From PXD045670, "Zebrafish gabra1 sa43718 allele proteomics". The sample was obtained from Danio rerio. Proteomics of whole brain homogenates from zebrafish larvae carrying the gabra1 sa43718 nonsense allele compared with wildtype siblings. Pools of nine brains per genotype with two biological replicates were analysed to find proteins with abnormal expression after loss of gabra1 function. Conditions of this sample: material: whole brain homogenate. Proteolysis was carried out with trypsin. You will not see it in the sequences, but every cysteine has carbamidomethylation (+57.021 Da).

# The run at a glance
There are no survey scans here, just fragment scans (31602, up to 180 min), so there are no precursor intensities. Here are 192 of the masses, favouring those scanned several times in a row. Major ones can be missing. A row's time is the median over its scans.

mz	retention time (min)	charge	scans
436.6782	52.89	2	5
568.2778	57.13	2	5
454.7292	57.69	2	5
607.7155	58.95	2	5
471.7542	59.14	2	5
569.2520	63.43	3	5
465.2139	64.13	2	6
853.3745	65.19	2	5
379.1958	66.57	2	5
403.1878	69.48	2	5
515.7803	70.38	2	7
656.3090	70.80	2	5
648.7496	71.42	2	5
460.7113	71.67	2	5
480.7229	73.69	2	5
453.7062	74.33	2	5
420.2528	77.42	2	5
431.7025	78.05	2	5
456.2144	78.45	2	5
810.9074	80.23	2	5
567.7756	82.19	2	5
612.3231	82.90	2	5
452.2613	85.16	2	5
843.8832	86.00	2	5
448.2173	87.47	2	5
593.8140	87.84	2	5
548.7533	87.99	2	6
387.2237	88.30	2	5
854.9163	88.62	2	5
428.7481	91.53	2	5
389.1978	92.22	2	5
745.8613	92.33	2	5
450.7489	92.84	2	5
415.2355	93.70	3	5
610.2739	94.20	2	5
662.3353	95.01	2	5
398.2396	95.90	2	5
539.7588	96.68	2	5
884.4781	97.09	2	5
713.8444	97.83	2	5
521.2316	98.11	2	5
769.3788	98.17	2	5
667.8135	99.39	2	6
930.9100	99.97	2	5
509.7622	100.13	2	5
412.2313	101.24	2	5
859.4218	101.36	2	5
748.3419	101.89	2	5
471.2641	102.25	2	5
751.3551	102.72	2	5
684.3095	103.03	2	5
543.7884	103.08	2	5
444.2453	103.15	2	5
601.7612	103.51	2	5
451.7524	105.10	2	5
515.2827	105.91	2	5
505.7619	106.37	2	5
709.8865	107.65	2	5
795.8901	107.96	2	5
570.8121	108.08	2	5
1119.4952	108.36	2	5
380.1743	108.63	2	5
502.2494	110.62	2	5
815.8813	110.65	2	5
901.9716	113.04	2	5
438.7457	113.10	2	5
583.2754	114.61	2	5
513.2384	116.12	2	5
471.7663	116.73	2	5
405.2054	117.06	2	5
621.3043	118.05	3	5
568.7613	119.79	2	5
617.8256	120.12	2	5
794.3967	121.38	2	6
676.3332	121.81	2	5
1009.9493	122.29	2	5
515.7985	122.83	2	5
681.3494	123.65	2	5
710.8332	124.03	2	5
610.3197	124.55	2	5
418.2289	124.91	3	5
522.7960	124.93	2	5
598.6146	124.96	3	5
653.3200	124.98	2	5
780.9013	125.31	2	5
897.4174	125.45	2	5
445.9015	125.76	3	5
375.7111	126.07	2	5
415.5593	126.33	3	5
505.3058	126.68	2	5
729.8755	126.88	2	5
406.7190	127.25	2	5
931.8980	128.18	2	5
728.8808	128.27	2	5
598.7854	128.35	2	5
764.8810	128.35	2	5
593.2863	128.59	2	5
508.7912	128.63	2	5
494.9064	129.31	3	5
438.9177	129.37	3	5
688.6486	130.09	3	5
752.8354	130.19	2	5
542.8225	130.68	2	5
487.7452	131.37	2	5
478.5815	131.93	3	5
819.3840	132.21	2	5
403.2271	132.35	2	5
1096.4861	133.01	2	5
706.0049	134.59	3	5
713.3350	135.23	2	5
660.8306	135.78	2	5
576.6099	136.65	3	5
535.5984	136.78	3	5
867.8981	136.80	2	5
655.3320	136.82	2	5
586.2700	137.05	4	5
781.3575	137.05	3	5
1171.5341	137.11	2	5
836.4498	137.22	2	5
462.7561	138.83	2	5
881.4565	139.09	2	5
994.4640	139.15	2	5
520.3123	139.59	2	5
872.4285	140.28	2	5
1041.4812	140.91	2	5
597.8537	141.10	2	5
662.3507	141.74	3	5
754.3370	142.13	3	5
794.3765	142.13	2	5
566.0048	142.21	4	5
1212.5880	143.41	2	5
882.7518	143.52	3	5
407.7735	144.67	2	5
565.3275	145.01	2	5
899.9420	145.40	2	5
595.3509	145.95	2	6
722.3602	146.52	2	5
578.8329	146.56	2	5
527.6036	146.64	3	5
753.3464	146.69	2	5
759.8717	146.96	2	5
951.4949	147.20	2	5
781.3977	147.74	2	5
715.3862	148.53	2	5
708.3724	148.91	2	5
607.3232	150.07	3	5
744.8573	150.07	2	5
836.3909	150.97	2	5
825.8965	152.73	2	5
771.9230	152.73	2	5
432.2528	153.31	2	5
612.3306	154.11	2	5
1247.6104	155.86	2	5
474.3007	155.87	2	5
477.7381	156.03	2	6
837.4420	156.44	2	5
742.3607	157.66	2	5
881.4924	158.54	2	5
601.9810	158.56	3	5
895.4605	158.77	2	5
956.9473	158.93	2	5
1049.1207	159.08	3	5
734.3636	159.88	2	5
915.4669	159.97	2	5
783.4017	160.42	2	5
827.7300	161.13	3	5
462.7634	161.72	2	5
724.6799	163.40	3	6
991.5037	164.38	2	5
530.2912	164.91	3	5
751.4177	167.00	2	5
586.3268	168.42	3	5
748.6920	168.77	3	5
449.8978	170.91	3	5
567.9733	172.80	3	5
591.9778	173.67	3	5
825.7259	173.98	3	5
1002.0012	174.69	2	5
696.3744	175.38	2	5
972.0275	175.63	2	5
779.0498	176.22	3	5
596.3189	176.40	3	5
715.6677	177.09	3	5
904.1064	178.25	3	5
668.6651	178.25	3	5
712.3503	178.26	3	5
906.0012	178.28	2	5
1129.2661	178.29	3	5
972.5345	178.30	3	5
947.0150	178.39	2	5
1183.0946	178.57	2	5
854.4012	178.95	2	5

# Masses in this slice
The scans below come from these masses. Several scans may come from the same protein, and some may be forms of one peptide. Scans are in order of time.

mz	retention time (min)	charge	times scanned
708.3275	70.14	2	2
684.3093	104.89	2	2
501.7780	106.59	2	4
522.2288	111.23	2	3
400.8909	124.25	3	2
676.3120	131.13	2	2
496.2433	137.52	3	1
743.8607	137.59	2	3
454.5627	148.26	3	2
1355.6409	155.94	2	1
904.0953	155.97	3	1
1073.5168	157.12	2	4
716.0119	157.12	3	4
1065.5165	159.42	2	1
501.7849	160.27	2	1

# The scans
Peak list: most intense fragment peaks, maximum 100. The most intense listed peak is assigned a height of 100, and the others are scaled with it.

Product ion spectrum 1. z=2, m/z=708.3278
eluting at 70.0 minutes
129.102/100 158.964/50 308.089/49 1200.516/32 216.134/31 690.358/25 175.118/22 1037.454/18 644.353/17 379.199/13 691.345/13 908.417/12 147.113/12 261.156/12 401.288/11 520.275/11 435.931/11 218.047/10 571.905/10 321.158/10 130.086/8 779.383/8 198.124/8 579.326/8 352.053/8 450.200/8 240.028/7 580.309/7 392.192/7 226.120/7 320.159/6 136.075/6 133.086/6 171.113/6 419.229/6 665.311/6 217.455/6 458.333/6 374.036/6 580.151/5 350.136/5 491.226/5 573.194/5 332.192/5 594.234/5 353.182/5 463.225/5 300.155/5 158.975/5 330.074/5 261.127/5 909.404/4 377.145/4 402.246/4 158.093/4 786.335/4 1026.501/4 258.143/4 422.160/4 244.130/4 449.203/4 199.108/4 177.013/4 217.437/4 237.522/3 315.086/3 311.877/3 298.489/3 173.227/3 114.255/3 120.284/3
Top candidate: SKYEEMQTSANK 99%
Source protein: Keratin, type II cytoskeletal 8 (krt8, Q6NWF6) (or a close relative)
Interpreted peaks: 129.102 y1-H2O, 130.086 y1-NH3, 136.075 imm(Y), 147.113 y1, 198.124 b2-H2O, 199.108 b2-NH3, 216.134 b2, 244.130 y2-NH3, 261.156 y2, 332.192 y3, 379.199 b3, 419.229 y4, 422.160 int(YEE), 520.275 y5, 779.383 y7, 908.417 y8, 1037.454 y9, 1200.516 y10

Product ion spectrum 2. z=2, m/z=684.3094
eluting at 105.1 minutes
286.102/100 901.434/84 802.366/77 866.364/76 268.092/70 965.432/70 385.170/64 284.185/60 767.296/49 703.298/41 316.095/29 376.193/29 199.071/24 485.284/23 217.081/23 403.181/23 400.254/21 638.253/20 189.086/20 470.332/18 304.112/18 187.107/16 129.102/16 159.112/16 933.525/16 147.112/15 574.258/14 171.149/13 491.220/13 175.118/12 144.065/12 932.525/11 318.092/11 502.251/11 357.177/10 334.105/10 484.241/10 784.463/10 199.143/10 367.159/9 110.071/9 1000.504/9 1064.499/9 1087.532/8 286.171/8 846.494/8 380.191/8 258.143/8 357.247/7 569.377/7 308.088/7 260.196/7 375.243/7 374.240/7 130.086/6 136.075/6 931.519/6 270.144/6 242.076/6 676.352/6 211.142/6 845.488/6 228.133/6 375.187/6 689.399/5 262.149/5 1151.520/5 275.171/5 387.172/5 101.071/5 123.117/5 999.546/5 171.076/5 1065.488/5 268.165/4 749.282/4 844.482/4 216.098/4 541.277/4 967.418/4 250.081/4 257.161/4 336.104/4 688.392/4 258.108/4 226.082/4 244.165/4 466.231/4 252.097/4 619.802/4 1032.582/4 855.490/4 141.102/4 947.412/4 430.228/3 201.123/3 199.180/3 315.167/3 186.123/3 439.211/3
Top candidate: DTSVVVEM(ox)DNSR 99%
Source protein: Keratin, type II cytoskeletal 8 (krt8, Q6NWF6) (or a close relative)
Interpreted peaks: 175.118 y1, 189.086 a2, 199.071 b2-H2O, 217.081 b2, 262.149 y2, 286.102 b3-H2O, 304.112 b3, 375.187 a4, 376.193 y3, 385.170 b4-H2O, 403.181 b4, 484.241 b5-H2O, 491.220 y4, 502.251 b5, 574.258 y5-CH4SO, 638.253 y5, 703.298 y6-CH4SO, 749.282 y6-H2O, 767.296 y6, 802.366 y7-CH4SO, 866.364 y7, 901.434 y8-CH4SO, 965.432 y8, 1000.504 y9-CH4SO, 1064.499 y9, 1087.532 y10-CH4SO

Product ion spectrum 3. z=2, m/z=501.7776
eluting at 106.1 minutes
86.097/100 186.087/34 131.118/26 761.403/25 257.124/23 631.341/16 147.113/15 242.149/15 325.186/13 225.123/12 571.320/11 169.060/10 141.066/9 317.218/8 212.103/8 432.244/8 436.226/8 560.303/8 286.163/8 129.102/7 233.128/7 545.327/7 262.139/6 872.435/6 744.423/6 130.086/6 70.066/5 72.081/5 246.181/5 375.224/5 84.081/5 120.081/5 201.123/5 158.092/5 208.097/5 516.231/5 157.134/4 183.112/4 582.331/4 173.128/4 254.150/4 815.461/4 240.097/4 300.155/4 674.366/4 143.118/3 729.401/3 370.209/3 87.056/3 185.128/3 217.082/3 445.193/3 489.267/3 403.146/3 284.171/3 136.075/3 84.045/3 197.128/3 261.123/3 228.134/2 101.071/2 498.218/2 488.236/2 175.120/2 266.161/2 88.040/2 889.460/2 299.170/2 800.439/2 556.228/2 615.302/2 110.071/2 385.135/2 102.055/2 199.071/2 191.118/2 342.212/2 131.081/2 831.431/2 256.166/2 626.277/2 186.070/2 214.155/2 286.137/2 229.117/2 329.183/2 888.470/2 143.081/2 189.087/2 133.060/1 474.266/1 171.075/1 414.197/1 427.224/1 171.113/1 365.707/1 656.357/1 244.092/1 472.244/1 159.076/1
Top candidate: LQSEIDAVK 99%
Source protein: Keratin, type II cytoskeletal 8 (krt8, Q6NWF6) (or a close relative)
Interpreted peaks: 72.081 imm(V), 84.045 imm(E-H2O), 84.081 imm(K-NH3), 86.097 imm(L/I), 88.040 imm(D), 101.071 imm(Q), 102.055 imm(E), 129.102 y1-H2O, 130.086 y1-NH3, 147.113 y1, 214.155 a2, 225.123 b2-NH3, 242.149 b2, 246.181 y2, 286.137 int(DAV), 300.155 int(IDA), 317.218 y3, 329.183 b3, 432.244 y4, 436.226 y8-H2O(2+), 445.193 int(SEID), 545.327 y5, 656.357 y6-H2O, 674.366 y6, 761.403 y7, 872.435 y8-NH3, 889.460 y8
Likely co-fragmented peptide: ANALAANLDK/2 at m/z 500.78, with 186.087 b2, 257.124 b3, 262.139 y2, 370.209 b4, 375.224 y3, 489.267 y4, 560.303 y5, 631.341 y6, 744.423 y7, 815.461 y8

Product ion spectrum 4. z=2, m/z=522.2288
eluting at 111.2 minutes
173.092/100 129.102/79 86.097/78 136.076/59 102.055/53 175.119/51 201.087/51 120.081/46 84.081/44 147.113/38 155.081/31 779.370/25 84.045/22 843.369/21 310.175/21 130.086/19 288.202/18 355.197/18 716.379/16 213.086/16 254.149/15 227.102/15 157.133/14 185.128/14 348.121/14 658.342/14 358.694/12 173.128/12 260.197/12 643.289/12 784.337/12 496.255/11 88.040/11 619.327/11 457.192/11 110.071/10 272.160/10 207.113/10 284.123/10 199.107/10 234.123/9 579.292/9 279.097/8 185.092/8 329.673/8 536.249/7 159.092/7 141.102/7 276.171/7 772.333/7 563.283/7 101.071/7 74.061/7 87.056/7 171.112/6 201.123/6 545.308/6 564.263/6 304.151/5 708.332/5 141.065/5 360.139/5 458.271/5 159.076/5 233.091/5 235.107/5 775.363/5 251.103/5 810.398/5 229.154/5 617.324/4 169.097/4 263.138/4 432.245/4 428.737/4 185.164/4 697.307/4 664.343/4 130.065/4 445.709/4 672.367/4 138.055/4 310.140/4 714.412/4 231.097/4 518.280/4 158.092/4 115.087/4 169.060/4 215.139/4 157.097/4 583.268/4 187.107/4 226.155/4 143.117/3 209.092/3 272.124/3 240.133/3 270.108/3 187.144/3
Top candidate: AEAEM(ox)WYK 99%
Source protein: Keratin, type II cytoskeletal 8 (krt8, Q6NWF6) (or a close relative)
Interpreted peaks: 84.045 imm(E-H2O), 84.081 imm(K-NH3), 102.055 imm(E), 129.102 y1-H2O, 130.086 y1-NH3, 136.076 imm(Y), 147.113 y1, 159.092 imm(W), 173.092 a2, 201.087 b2, 272.124 b3, 310.175 y2, 348.121 int(AEM(ox)), 496.255 y3, 579.292 y4-CH4SO, 643.289 y4, 708.332 y5-CH4SO, 772.333 y5, 779.370 y6-CH4SO, 843.369 y6

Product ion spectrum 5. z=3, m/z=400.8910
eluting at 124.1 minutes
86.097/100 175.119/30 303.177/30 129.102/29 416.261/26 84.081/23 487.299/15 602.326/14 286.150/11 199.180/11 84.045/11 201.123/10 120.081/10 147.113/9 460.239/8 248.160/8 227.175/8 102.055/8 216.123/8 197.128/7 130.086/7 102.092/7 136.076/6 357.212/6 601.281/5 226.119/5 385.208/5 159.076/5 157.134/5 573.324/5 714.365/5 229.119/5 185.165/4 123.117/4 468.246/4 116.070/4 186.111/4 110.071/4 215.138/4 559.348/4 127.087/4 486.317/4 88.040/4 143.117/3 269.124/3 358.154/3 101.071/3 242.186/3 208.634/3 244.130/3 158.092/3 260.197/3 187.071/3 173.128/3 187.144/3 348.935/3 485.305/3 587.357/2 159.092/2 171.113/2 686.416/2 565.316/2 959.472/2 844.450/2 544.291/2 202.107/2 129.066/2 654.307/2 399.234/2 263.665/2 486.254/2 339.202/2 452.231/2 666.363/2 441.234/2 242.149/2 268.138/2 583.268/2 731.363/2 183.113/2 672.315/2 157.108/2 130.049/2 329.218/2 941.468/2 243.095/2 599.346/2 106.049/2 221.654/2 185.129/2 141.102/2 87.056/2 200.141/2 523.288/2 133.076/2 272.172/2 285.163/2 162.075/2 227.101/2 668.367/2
Top candidate: IKDLEDALQR 99%
Source protein: Keratin, type II cytoskeletal 8 (krt8, Q6NWF6) (or a close relative)
Interpreted peaks: 84.045 imm(E-H2O), 84.081 imm(K-NH3), 86.097 imm(L/I), 88.040 imm(D), 101.071 imm(Q), 102.055 imm(E), 157.108 y1-H2O, 157.134 int(AL-CO), 158.092 y1-NH3, 159.076 int(DA-CO), 175.119 y1, 185.129 int(AL), 187.071 int(DA), 201.123 int(DL-CO), 208.634 y3(2+), 229.119 int(DL), 242.149 int(LQ), 242.186 b2, 244.130 int(KD), 286.150 y2-NH3, 303.177 y2, 329.218 a3, 339.202 b3-H2O, 357.212 b3, 399.234 y3-NH3, 416.261 y3, 441.234 b8-NH3(2+), 486.254 int(KDLE), 487.299 y4, 544.291 y9(2+), 602.326 y5, 714.365 b6, 731.363 y6, 844.450 y7, 941.468 y8-H2O, 959.472 y8

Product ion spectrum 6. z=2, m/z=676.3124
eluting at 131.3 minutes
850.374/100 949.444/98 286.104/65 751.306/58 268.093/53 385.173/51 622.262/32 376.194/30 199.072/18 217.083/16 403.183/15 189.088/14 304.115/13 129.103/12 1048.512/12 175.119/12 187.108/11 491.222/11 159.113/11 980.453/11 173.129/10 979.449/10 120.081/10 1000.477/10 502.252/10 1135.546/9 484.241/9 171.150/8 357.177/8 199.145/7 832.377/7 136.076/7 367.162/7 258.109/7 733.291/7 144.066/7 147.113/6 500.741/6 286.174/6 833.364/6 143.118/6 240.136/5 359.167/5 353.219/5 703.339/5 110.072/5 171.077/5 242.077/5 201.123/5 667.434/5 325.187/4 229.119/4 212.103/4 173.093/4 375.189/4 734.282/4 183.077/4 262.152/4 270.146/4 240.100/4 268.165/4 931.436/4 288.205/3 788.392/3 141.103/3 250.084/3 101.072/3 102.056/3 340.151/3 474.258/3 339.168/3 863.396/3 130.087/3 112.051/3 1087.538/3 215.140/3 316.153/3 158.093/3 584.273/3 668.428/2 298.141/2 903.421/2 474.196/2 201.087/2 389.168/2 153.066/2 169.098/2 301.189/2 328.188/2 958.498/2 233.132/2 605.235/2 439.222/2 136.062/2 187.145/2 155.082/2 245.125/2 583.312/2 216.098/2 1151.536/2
Against scan 2, this peptide measures about 15.99 Da lighter. Shared peaks include scan 2's b2, b3, b4, b5, y1, y2, y3 and y4. Moved by the same mass: scan 2's y5 to 622.262, y6 to 751.306, y7 to 850.374, y8 to 949.444, y9 to 1048.512.
Top candidate: DTSVVVEMDNSR 99%
Source protein: Keratin, type II cytoskeletal 8 (krt8, Q6NWF6) (or a close relative)
Interpreted peaks: 102.056 imm(E), 158.093 y1-NH3, 159.113 int(SV-CO), 169.098 int(SV-H2O), 171.150 int(VV-CO), 175.119 y1, 187.108 int(SV), 189.088 a2, 199.072 b2-H2O, 199.145 int(VV), 201.123 int(VE-CO), 217.083 b2, 229.119 int(VE), 245.125 y2-NH3, 262.152 y2, 286.104 b3-H2O, 304.115 b3, 328.188 int(VVE), 359.167 y3-NH3, 375.189 a4, 376.194 y3, 385.173 b4-H2O, 403.183 b4, 474.196 y4-NH3, 474.258 a5, 484.241 b5-H2O, 491.222 y4, 502.252 b5, 583.312 b6-H2O, 605.235 y5-NH3, 622.262 y5, 733.291 y6-H2O, 734.282 y6-NH3, 751.306 y6, 850.374 y7, 931.436 y8-H2O, 949.444 y8, 1048.512 y9, 1135.546 y10

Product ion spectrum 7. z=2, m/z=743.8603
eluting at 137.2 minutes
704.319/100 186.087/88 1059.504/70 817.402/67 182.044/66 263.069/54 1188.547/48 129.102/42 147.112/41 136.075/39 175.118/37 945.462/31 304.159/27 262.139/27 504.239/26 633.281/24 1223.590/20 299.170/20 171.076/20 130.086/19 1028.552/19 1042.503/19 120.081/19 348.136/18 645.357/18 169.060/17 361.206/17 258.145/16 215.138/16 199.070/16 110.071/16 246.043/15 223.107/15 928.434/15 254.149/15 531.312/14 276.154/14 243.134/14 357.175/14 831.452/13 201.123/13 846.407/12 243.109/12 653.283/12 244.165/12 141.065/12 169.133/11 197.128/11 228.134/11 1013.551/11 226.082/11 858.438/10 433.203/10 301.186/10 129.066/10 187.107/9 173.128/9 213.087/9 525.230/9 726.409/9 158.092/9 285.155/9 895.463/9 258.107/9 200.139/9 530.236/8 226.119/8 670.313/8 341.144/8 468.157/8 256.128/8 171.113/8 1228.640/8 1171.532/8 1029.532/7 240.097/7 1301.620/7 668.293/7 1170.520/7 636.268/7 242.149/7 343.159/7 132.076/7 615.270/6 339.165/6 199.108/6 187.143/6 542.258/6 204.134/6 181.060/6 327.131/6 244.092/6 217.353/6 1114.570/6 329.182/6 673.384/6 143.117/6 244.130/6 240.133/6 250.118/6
Top candidate: ANLENQIAEAEER 99%
Source protein: Keratin, type II cytoskeletal 8 (krt8, Q6NWF6) (or a close relative)
Interpreted peaks: 158.092 a2, 169.060 b2-NH3, 175.118 y1, 186.087 b2, 299.170 b3, 304.159 y2, 339.165 int(NLE-H2O), 357.175 int(NLE), 433.203 y3, 504.239 y4, 525.230 b5-NH3, 542.258 b5, 615.270 y5-H2O, 633.281 y5, 653.283 b6-NH3, 670.313 b6, 704.319 y6, 817.402 y7, 928.434 y8-NH3, 945.462 y8, 1059.504 y9, 1188.547 y10, 1301.620 y11

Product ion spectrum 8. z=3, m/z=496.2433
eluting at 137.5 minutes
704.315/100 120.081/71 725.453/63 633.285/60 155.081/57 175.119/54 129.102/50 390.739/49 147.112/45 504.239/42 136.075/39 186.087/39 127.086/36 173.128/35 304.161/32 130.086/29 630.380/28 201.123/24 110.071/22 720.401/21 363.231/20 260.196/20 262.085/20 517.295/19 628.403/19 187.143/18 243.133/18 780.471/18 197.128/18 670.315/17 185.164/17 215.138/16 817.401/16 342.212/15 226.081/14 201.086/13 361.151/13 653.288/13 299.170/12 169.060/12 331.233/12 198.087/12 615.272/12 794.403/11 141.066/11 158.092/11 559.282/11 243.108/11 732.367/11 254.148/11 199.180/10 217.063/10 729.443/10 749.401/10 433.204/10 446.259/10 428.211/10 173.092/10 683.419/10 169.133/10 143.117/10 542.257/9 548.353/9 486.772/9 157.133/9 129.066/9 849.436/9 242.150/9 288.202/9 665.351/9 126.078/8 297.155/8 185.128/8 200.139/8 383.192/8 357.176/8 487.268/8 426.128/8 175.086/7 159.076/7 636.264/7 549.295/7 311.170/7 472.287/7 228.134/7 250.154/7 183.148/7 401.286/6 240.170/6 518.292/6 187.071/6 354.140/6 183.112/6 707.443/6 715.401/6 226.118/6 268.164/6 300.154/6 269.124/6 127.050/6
Same neutral mass as scan 7, at another charge and at about the same time. Shared peaks include that scan's b6, y1, y2, y3, y4, y5, y6 and y7.
Top candidate: ANLENQIAEAEER 99%
Source protein: Keratin, type II cytoskeletal 8 (krt8, Q6NWF6) (or a close relative)
Interpreted peaks: 158.092 a2, 169.060 b2-NH3, 175.119 y1, 186.087 b2, 299.170 b3, 304.161 y2, 357.176 int(NLE), 428.211 b4, 433.204 y3, 504.239 y4, 542.257 b5, 615.272 y5-H2O, 633.285 y5, 653.288 b6-NH3, 670.315 b6, 704.315 y6, 817.401 y7

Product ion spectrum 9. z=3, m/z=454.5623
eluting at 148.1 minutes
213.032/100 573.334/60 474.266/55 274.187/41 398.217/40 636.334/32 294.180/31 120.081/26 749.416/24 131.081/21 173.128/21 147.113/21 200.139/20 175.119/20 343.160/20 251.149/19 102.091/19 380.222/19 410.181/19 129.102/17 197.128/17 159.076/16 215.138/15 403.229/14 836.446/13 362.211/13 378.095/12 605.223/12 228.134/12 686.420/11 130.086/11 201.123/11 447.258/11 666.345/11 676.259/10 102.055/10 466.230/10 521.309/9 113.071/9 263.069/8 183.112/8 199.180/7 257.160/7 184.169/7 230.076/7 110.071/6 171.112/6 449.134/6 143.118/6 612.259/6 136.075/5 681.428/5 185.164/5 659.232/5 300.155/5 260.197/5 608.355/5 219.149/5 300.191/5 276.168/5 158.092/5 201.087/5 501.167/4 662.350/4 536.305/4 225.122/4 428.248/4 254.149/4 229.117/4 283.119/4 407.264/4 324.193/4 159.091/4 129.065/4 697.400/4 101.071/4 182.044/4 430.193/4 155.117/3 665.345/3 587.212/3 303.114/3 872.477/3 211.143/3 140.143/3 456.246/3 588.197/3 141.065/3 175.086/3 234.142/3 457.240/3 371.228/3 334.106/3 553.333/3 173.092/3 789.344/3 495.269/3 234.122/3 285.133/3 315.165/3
Top candidate: NLDM(ox)DAIVAEVR 99%
Source protein: Keratin, type II cytoskeletal 8 (krt8, Q6NWF6) (or a close relative)
Interpreted peaks: 102.055 imm(E), 158.092 y1-NH3, 175.119 y1, 200.139 a2, 228.134 b2, 257.160 y2-NH3, 274.187 y2, 300.155 int(DAI), 315.165 a3, 334.106 int(M(ox)DA), 343.160 b3, 378.095 int(DM(ox)D), 403.229 y3, 449.134 int(DM(ox)DA), 457.240 y4-NH3, 474.266 y4, 573.334 y5, 587.212 b5-H2O, 588.197 b5-NH3, 605.223 b5, 612.259 b6-CH4SO, 659.232 b6-NH3, 676.259 b6, 686.420 y6, 789.344 b7, 872.477 y8
Likely co-fragmented peptide: ASLDNIFK/2 at m/z 454.25, with 147.113 y1, 159.076 b2, 294.180 y2, 407.264 y3, 521.309 y4, 636.334 y5, 749.416 y6, 836.446 y7

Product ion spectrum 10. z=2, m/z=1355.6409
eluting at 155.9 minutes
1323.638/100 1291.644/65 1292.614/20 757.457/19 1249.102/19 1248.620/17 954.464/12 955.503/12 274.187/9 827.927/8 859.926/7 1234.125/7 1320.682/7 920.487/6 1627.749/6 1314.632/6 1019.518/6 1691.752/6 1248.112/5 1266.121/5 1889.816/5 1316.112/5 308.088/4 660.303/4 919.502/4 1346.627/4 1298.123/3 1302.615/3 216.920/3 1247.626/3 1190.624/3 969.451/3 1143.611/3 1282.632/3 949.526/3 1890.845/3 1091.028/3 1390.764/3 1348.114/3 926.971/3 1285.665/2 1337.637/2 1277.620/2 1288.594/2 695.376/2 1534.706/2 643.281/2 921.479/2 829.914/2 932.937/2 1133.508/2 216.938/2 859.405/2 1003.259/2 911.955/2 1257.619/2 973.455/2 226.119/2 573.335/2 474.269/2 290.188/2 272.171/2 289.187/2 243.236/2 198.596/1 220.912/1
Against scan 9, the neutral mass is about 1348.60 Da heavier. Shared peaks include that scan's y2, y4 and y5. Moved by the same mass: scan 9's b3 to 1691.752 (b15 here).
Top candidate: DTSVVVEM(ox)DNSRNLDM(ox)DAIVAEVR 90%
Source protein: Keratin, type II cytoskeletal 8 (krt8, Q6NWF6) (or a close relative)
Interpreted peaks: 274.187 y2, 474.269 y4, 573.335 y5, 757.457 y7, 827.927 y15-CH4SO(2+), 859.926 y15(2+), 1019.518 y9, 1247.626 y11, 1266.121 y23-CH4SO(2+), 1298.123 y23(2+), 1323.638 prec-CH4SO(2+), 1346.627 prec-H2O(2+), 1627.749 b15-CH4SO, 1691.752 b15, 1889.816 b17-CH4SO

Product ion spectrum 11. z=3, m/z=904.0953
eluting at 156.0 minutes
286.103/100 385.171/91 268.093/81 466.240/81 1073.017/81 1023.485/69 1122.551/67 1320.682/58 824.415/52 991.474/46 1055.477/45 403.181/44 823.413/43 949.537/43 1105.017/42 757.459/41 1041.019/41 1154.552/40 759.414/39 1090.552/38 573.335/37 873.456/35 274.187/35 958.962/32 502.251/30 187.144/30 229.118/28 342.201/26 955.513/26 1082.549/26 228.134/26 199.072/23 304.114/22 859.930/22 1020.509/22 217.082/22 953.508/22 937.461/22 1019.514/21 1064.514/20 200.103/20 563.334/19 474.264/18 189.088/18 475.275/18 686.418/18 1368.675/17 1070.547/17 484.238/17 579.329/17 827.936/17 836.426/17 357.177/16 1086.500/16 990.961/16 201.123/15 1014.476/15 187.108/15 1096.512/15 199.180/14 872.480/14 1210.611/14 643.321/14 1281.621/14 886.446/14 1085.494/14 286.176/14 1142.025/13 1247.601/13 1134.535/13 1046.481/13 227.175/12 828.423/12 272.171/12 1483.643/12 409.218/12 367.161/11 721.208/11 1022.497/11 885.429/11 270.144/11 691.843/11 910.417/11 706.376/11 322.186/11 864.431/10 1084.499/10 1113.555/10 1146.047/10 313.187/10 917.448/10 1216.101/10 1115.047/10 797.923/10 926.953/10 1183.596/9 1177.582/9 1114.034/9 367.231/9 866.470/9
The same neutral mass as scan 10, in a different charge state and at about the same time. Recurring here: scan 10's y2, y4, y5, y7, y9 and y15(2+).
Top candidate: DTSVVVEM(ox)DNSRNLDM(ox)DAIVAEVR 99%
Source protein: Keratin, type II cytoskeletal 8 (krt8, Q6NWF6) (or a close relative)
Interpreted peaks: 189.088 a2, 199.072 b2-H2O, 217.082 b2, 274.187 y2, 286.103 b3-H2O, 286.176 int(SVV), 304.114 b3, 385.171 b4-H2O, 403.181 b4, 474.264 y4, 484.238 b5-H2O, 502.251 b5, 573.335 y5, 686.418 y6, 757.459 y7, 859.930 y15(2+), 872.480 y8, 917.448 y16(2+), 958.962 y17-CH4SO(2+), 990.961 y17(2+), 1019.514 y9, 1020.509 y9 isotope, 1023.485 y18-CH4SO(2+), 1046.481 y18-H2O(2+), 1055.477 y18(2+), 1070.547 y10-CH4SO, 1073.017 y19-CH4SO(2+), 1096.512 y19-NH3(2+), 1105.017 y19(2+), 1122.551 y20-CH4SO(2+), 1134.535 y10, 1146.047 y20-NH3(2+), 1154.552 y20(2+), 1247.601 y22(2+)

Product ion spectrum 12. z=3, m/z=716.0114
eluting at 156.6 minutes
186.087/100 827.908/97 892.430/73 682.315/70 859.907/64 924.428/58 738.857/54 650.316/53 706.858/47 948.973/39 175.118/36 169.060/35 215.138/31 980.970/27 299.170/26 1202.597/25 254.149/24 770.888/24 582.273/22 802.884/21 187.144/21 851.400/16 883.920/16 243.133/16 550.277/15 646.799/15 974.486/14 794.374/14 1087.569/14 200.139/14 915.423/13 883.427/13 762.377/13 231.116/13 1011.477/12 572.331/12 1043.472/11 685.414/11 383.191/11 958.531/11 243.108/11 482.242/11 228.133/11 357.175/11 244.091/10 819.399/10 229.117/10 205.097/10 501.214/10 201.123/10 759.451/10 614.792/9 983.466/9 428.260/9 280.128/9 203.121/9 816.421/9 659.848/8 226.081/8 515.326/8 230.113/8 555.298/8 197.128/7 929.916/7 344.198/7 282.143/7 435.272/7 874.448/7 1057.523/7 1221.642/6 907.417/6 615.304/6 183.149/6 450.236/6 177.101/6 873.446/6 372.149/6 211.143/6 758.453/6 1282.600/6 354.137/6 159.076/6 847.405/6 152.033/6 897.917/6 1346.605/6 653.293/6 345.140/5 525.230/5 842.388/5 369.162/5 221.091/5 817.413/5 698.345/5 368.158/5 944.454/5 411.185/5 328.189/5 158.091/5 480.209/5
Relative to scan 8, this peptide measures about 659.30 Da heavier. Recurring here: scan 8's b2, b3 and y1.
Top candidate: ANLENQIAEAEERGEM(ox)AVR 99%
Source protein: Keratin, type II cytoskeletal 8 (krt8, Q6NWF6) (or a close relative)
Interpreted peaks: 158.091 a2, 169.060 b2-NH3, 175.118 y1, 186.087 b2, 282.143 b3-NH3, 299.170 b3, 354.137 int(ENQ-H2O), 357.175 int(NLE), 372.149 int(ENQ), 411.185 b4-NH3, 428.260 y4-CH4SO, 525.230 b5-NH3, 550.277 y10-CH4SO(2+), 582.273 y10(2+), 646.799 y11(2+), 650.316 y12-CH4SO(2+), 653.293 b6-NH3, 682.315 y12(2+), 706.858 y13-CH4SO(2+), 738.857 y13(2+), 770.888 y14-CH4SO(2+), 794.374 y14-NH3(2+), 802.884 y14(2+), 827.908 y15-CH4SO(2+), 851.400 y15-NH3(2+), 859.907 y15(2+), 892.430 y16-CH4SO(2+), 915.423 y16-H2O(2+), 924.428 y16(2+), 948.973 y17-CH4SO(2+), 980.970 y17(2+), 1346.605 y12-NH3
Likely co-fragmented peptide: TQDECILHFLR/2 at m/z 716.36, with 230.113 b2, 345.140 b3, 435.272 y3, 572.331 y4, 685.414 y5, 958.531 y7, 1087.569 y8, 1202.597 y9

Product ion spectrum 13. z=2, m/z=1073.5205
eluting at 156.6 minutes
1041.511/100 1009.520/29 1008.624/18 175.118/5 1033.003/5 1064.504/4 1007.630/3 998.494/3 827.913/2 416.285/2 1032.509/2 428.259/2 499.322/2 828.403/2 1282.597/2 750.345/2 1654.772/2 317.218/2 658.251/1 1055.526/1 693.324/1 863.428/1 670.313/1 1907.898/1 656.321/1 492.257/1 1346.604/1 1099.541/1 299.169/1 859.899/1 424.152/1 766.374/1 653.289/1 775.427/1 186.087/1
The same neutral mass as scan 12, at another charge and at about the same time. Shared peaks include scan 12's b2, b3, y1 and y15(2+).
Top candidate: ANLENQIAEAEERGEM(ox)AVR 90%
Source protein: Keratin, type II cytoskeletal 8 (krt8, Q6NWF6) (or a close relative)
Interpreted peaks: 175.118 y1, 186.087 b2, 299.169 b3, 428.259 y4-CH4SO, 492.257 y4, 653.289 b6-NH3, 670.313 b6, 766.374 b7-NH3, 859.899 y15(2+), 1041.511 prec-CH4SO(2+), 1064.504 prec-H2O(2+), 1099.541 y10-CH4SO, 1346.604 y12-NH3, 1654.772 b15, 1907.898 b18-CH4SO

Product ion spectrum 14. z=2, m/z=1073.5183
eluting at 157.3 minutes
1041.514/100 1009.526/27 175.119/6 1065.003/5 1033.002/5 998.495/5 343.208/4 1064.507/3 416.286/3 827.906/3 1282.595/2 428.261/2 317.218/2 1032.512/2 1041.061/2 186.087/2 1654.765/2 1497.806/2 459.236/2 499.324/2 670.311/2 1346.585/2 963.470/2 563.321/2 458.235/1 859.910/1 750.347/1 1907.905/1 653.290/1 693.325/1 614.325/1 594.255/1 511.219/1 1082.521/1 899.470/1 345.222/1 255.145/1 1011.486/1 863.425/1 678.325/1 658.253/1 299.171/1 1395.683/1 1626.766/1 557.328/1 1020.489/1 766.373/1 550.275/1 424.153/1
Same precursor as scan 13. Shared peaks include that scan's b2, b3, b6, b15, y1 and y15(2+).
Top candidate: ANLENQIAEAEERGEM(ox)AVR 90%
Source protein: Keratin, type II cytoskeletal 8 (krt8, Q6NWF6) (or a close relative)
Interpreted peaks: 175.119 y1, 186.087 b2, 299.171 b3, 345.222 y3, 428.261 y4-CH4SO, 614.325 y6-CH4SO, 653.290 b6-NH3, 670.311 b6, 678.325 y6, 766.373 b7-NH3, 827.906 y15-CH4SO(2+), 859.910 y15(2+), 899.470 y8-CH4SO, 963.470 y8, 1041.514 prec-CH4SO(2+), 1064.507 prec-H2O(2+), 1065.003 prec-NH3(2+), 1626.766 a15, 1654.765 b15, 1907.905 b18-CH4SO

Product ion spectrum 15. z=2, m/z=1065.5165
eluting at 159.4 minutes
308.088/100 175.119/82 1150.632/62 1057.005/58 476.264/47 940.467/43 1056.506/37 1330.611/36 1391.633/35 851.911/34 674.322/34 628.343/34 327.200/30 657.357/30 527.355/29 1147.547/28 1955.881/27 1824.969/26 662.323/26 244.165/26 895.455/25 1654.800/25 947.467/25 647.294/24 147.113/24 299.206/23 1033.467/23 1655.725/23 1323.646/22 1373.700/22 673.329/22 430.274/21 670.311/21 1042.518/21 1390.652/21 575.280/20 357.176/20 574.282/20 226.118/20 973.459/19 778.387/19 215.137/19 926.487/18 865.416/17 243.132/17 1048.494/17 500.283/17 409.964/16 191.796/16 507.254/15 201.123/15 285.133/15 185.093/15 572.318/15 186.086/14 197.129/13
Against scan 12, this peptide measures about 15.99 Da lighter. The peaks in common include scan 12's b2 and y1. Moved by the same mass, divided by the ion's charge: scan 12's y10(2+) to 574.282, y12(2+) to 674.322, y15(2+) to 851.911.
Top candidate: ANLENQIAEAEERGEMAVR 99%
Source protein: Keratin, type II cytoskeletal 8 (krt8, Q6NWF6) (or a close relative)
Interpreted peaks: 175.119 y1, 186.086 b2, 357.176 int(NLE), 476.264 y4, 574.282 y10(2+), 662.323 y6, 670.311 b6, 674.322 y12(2+), 851.911 y15(2+), 947.467 y8, 1056.506 prec-H2O(2+), 1057.005 prec-NH3(2+), 1147.547 y10, 1330.611 y12-NH3, 1955.881 b18

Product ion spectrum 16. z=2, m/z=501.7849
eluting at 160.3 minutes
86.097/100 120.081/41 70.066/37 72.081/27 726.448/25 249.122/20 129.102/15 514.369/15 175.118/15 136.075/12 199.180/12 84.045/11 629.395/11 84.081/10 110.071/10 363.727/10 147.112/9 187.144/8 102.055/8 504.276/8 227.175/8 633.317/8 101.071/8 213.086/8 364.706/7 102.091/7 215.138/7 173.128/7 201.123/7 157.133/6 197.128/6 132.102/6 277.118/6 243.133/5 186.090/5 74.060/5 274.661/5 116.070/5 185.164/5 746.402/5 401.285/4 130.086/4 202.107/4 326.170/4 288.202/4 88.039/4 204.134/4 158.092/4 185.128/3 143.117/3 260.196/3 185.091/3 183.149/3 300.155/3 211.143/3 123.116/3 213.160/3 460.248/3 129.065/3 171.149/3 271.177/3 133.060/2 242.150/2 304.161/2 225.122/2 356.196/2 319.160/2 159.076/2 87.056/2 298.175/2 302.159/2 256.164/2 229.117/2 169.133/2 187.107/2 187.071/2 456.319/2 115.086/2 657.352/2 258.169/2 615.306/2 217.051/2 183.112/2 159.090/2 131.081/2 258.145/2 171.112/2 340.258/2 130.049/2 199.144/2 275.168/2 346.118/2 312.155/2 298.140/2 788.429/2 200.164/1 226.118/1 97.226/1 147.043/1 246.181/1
Top candidate: FEPDILLR 99%
Source protein: AMP deaminase (ampd2b, A0A8M3AV69)
Interpreted peaks: 70.066 imm(P), 84.045 imm(E-H2O), 86.097 imm(L/I), 88.039 imm(D), 102.055 imm(E), 120.081 imm(F), 158.092 y1-NH3, 175.118 y1, 185.091 int(PD-CO), 199.180 int(IL-CO), 201.123 int(DI-CO), 213.086 int(PD), 227.175 int(IL), 229.117 int(DI), 249.122 a2, 271.177 y2-NH3, 277.118 b2, 288.202 y2, 326.170 int(PDI), 340.258 int(ILL), 363.727 y6(2+), 401.285 y3, 514.369 y4, 629.395 y5, 726.448 y6

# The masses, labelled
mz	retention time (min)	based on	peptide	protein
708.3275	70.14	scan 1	SKYEEMQTSANK	krt8 (or a close relative)
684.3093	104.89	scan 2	DTSVVVEM(ox)DNSR	krt8 (or a close relative)
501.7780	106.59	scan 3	LQSEIDAVK	krt8 (or a close relative)
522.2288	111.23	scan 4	AEAEM(ox)WYK	krt8 (or a close relative)
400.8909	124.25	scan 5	IKDLEDALQR	krt8 (or a close relative)
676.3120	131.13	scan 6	DTSVVVEMDNSR	krt8 (or a close relative)
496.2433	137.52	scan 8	ANLENQIAEAEER	krt8 (or a close relative)
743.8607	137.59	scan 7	ANLENQIAEAEER	krt8 (or a close relative)
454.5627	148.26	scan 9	NLDM(ox)DAIVAEVR	krt8 (or a close relative)
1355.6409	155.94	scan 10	DTSVVVEM(ox)DNSRNLDM(ox)DAIVAEVR	krt8 (or a close relative)
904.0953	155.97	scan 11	DTSVVVEM(ox)DNSRNLDM(ox)DAIVAEVR	krt8 (or a close relative)
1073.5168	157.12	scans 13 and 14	ANLENQIAEAEERGEM(ox)AVR	krt8 (or a close relative)
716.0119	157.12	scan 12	ANLENQIAEAEERGEM(ox)AVR	krt8 (or a close relative)
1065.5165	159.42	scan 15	ANLENQIAEAEERGEMAVR	krt8 (or a close relative)
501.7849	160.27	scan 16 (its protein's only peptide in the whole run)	FEPDILLR	ampd2b (rests on one peptide)

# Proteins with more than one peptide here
- Scans 1, 2, 3, 4, 5, 6, 7, 8, 9, 10, 11, 12, 13, 14 and 15: 9 peptides of Keratin, type II cytoskeletal 8 (krt8, Q6NWF6). These scans cover residues 265-288, 300-319, 341-349, 353-371 and 377-386 of its 520 residues.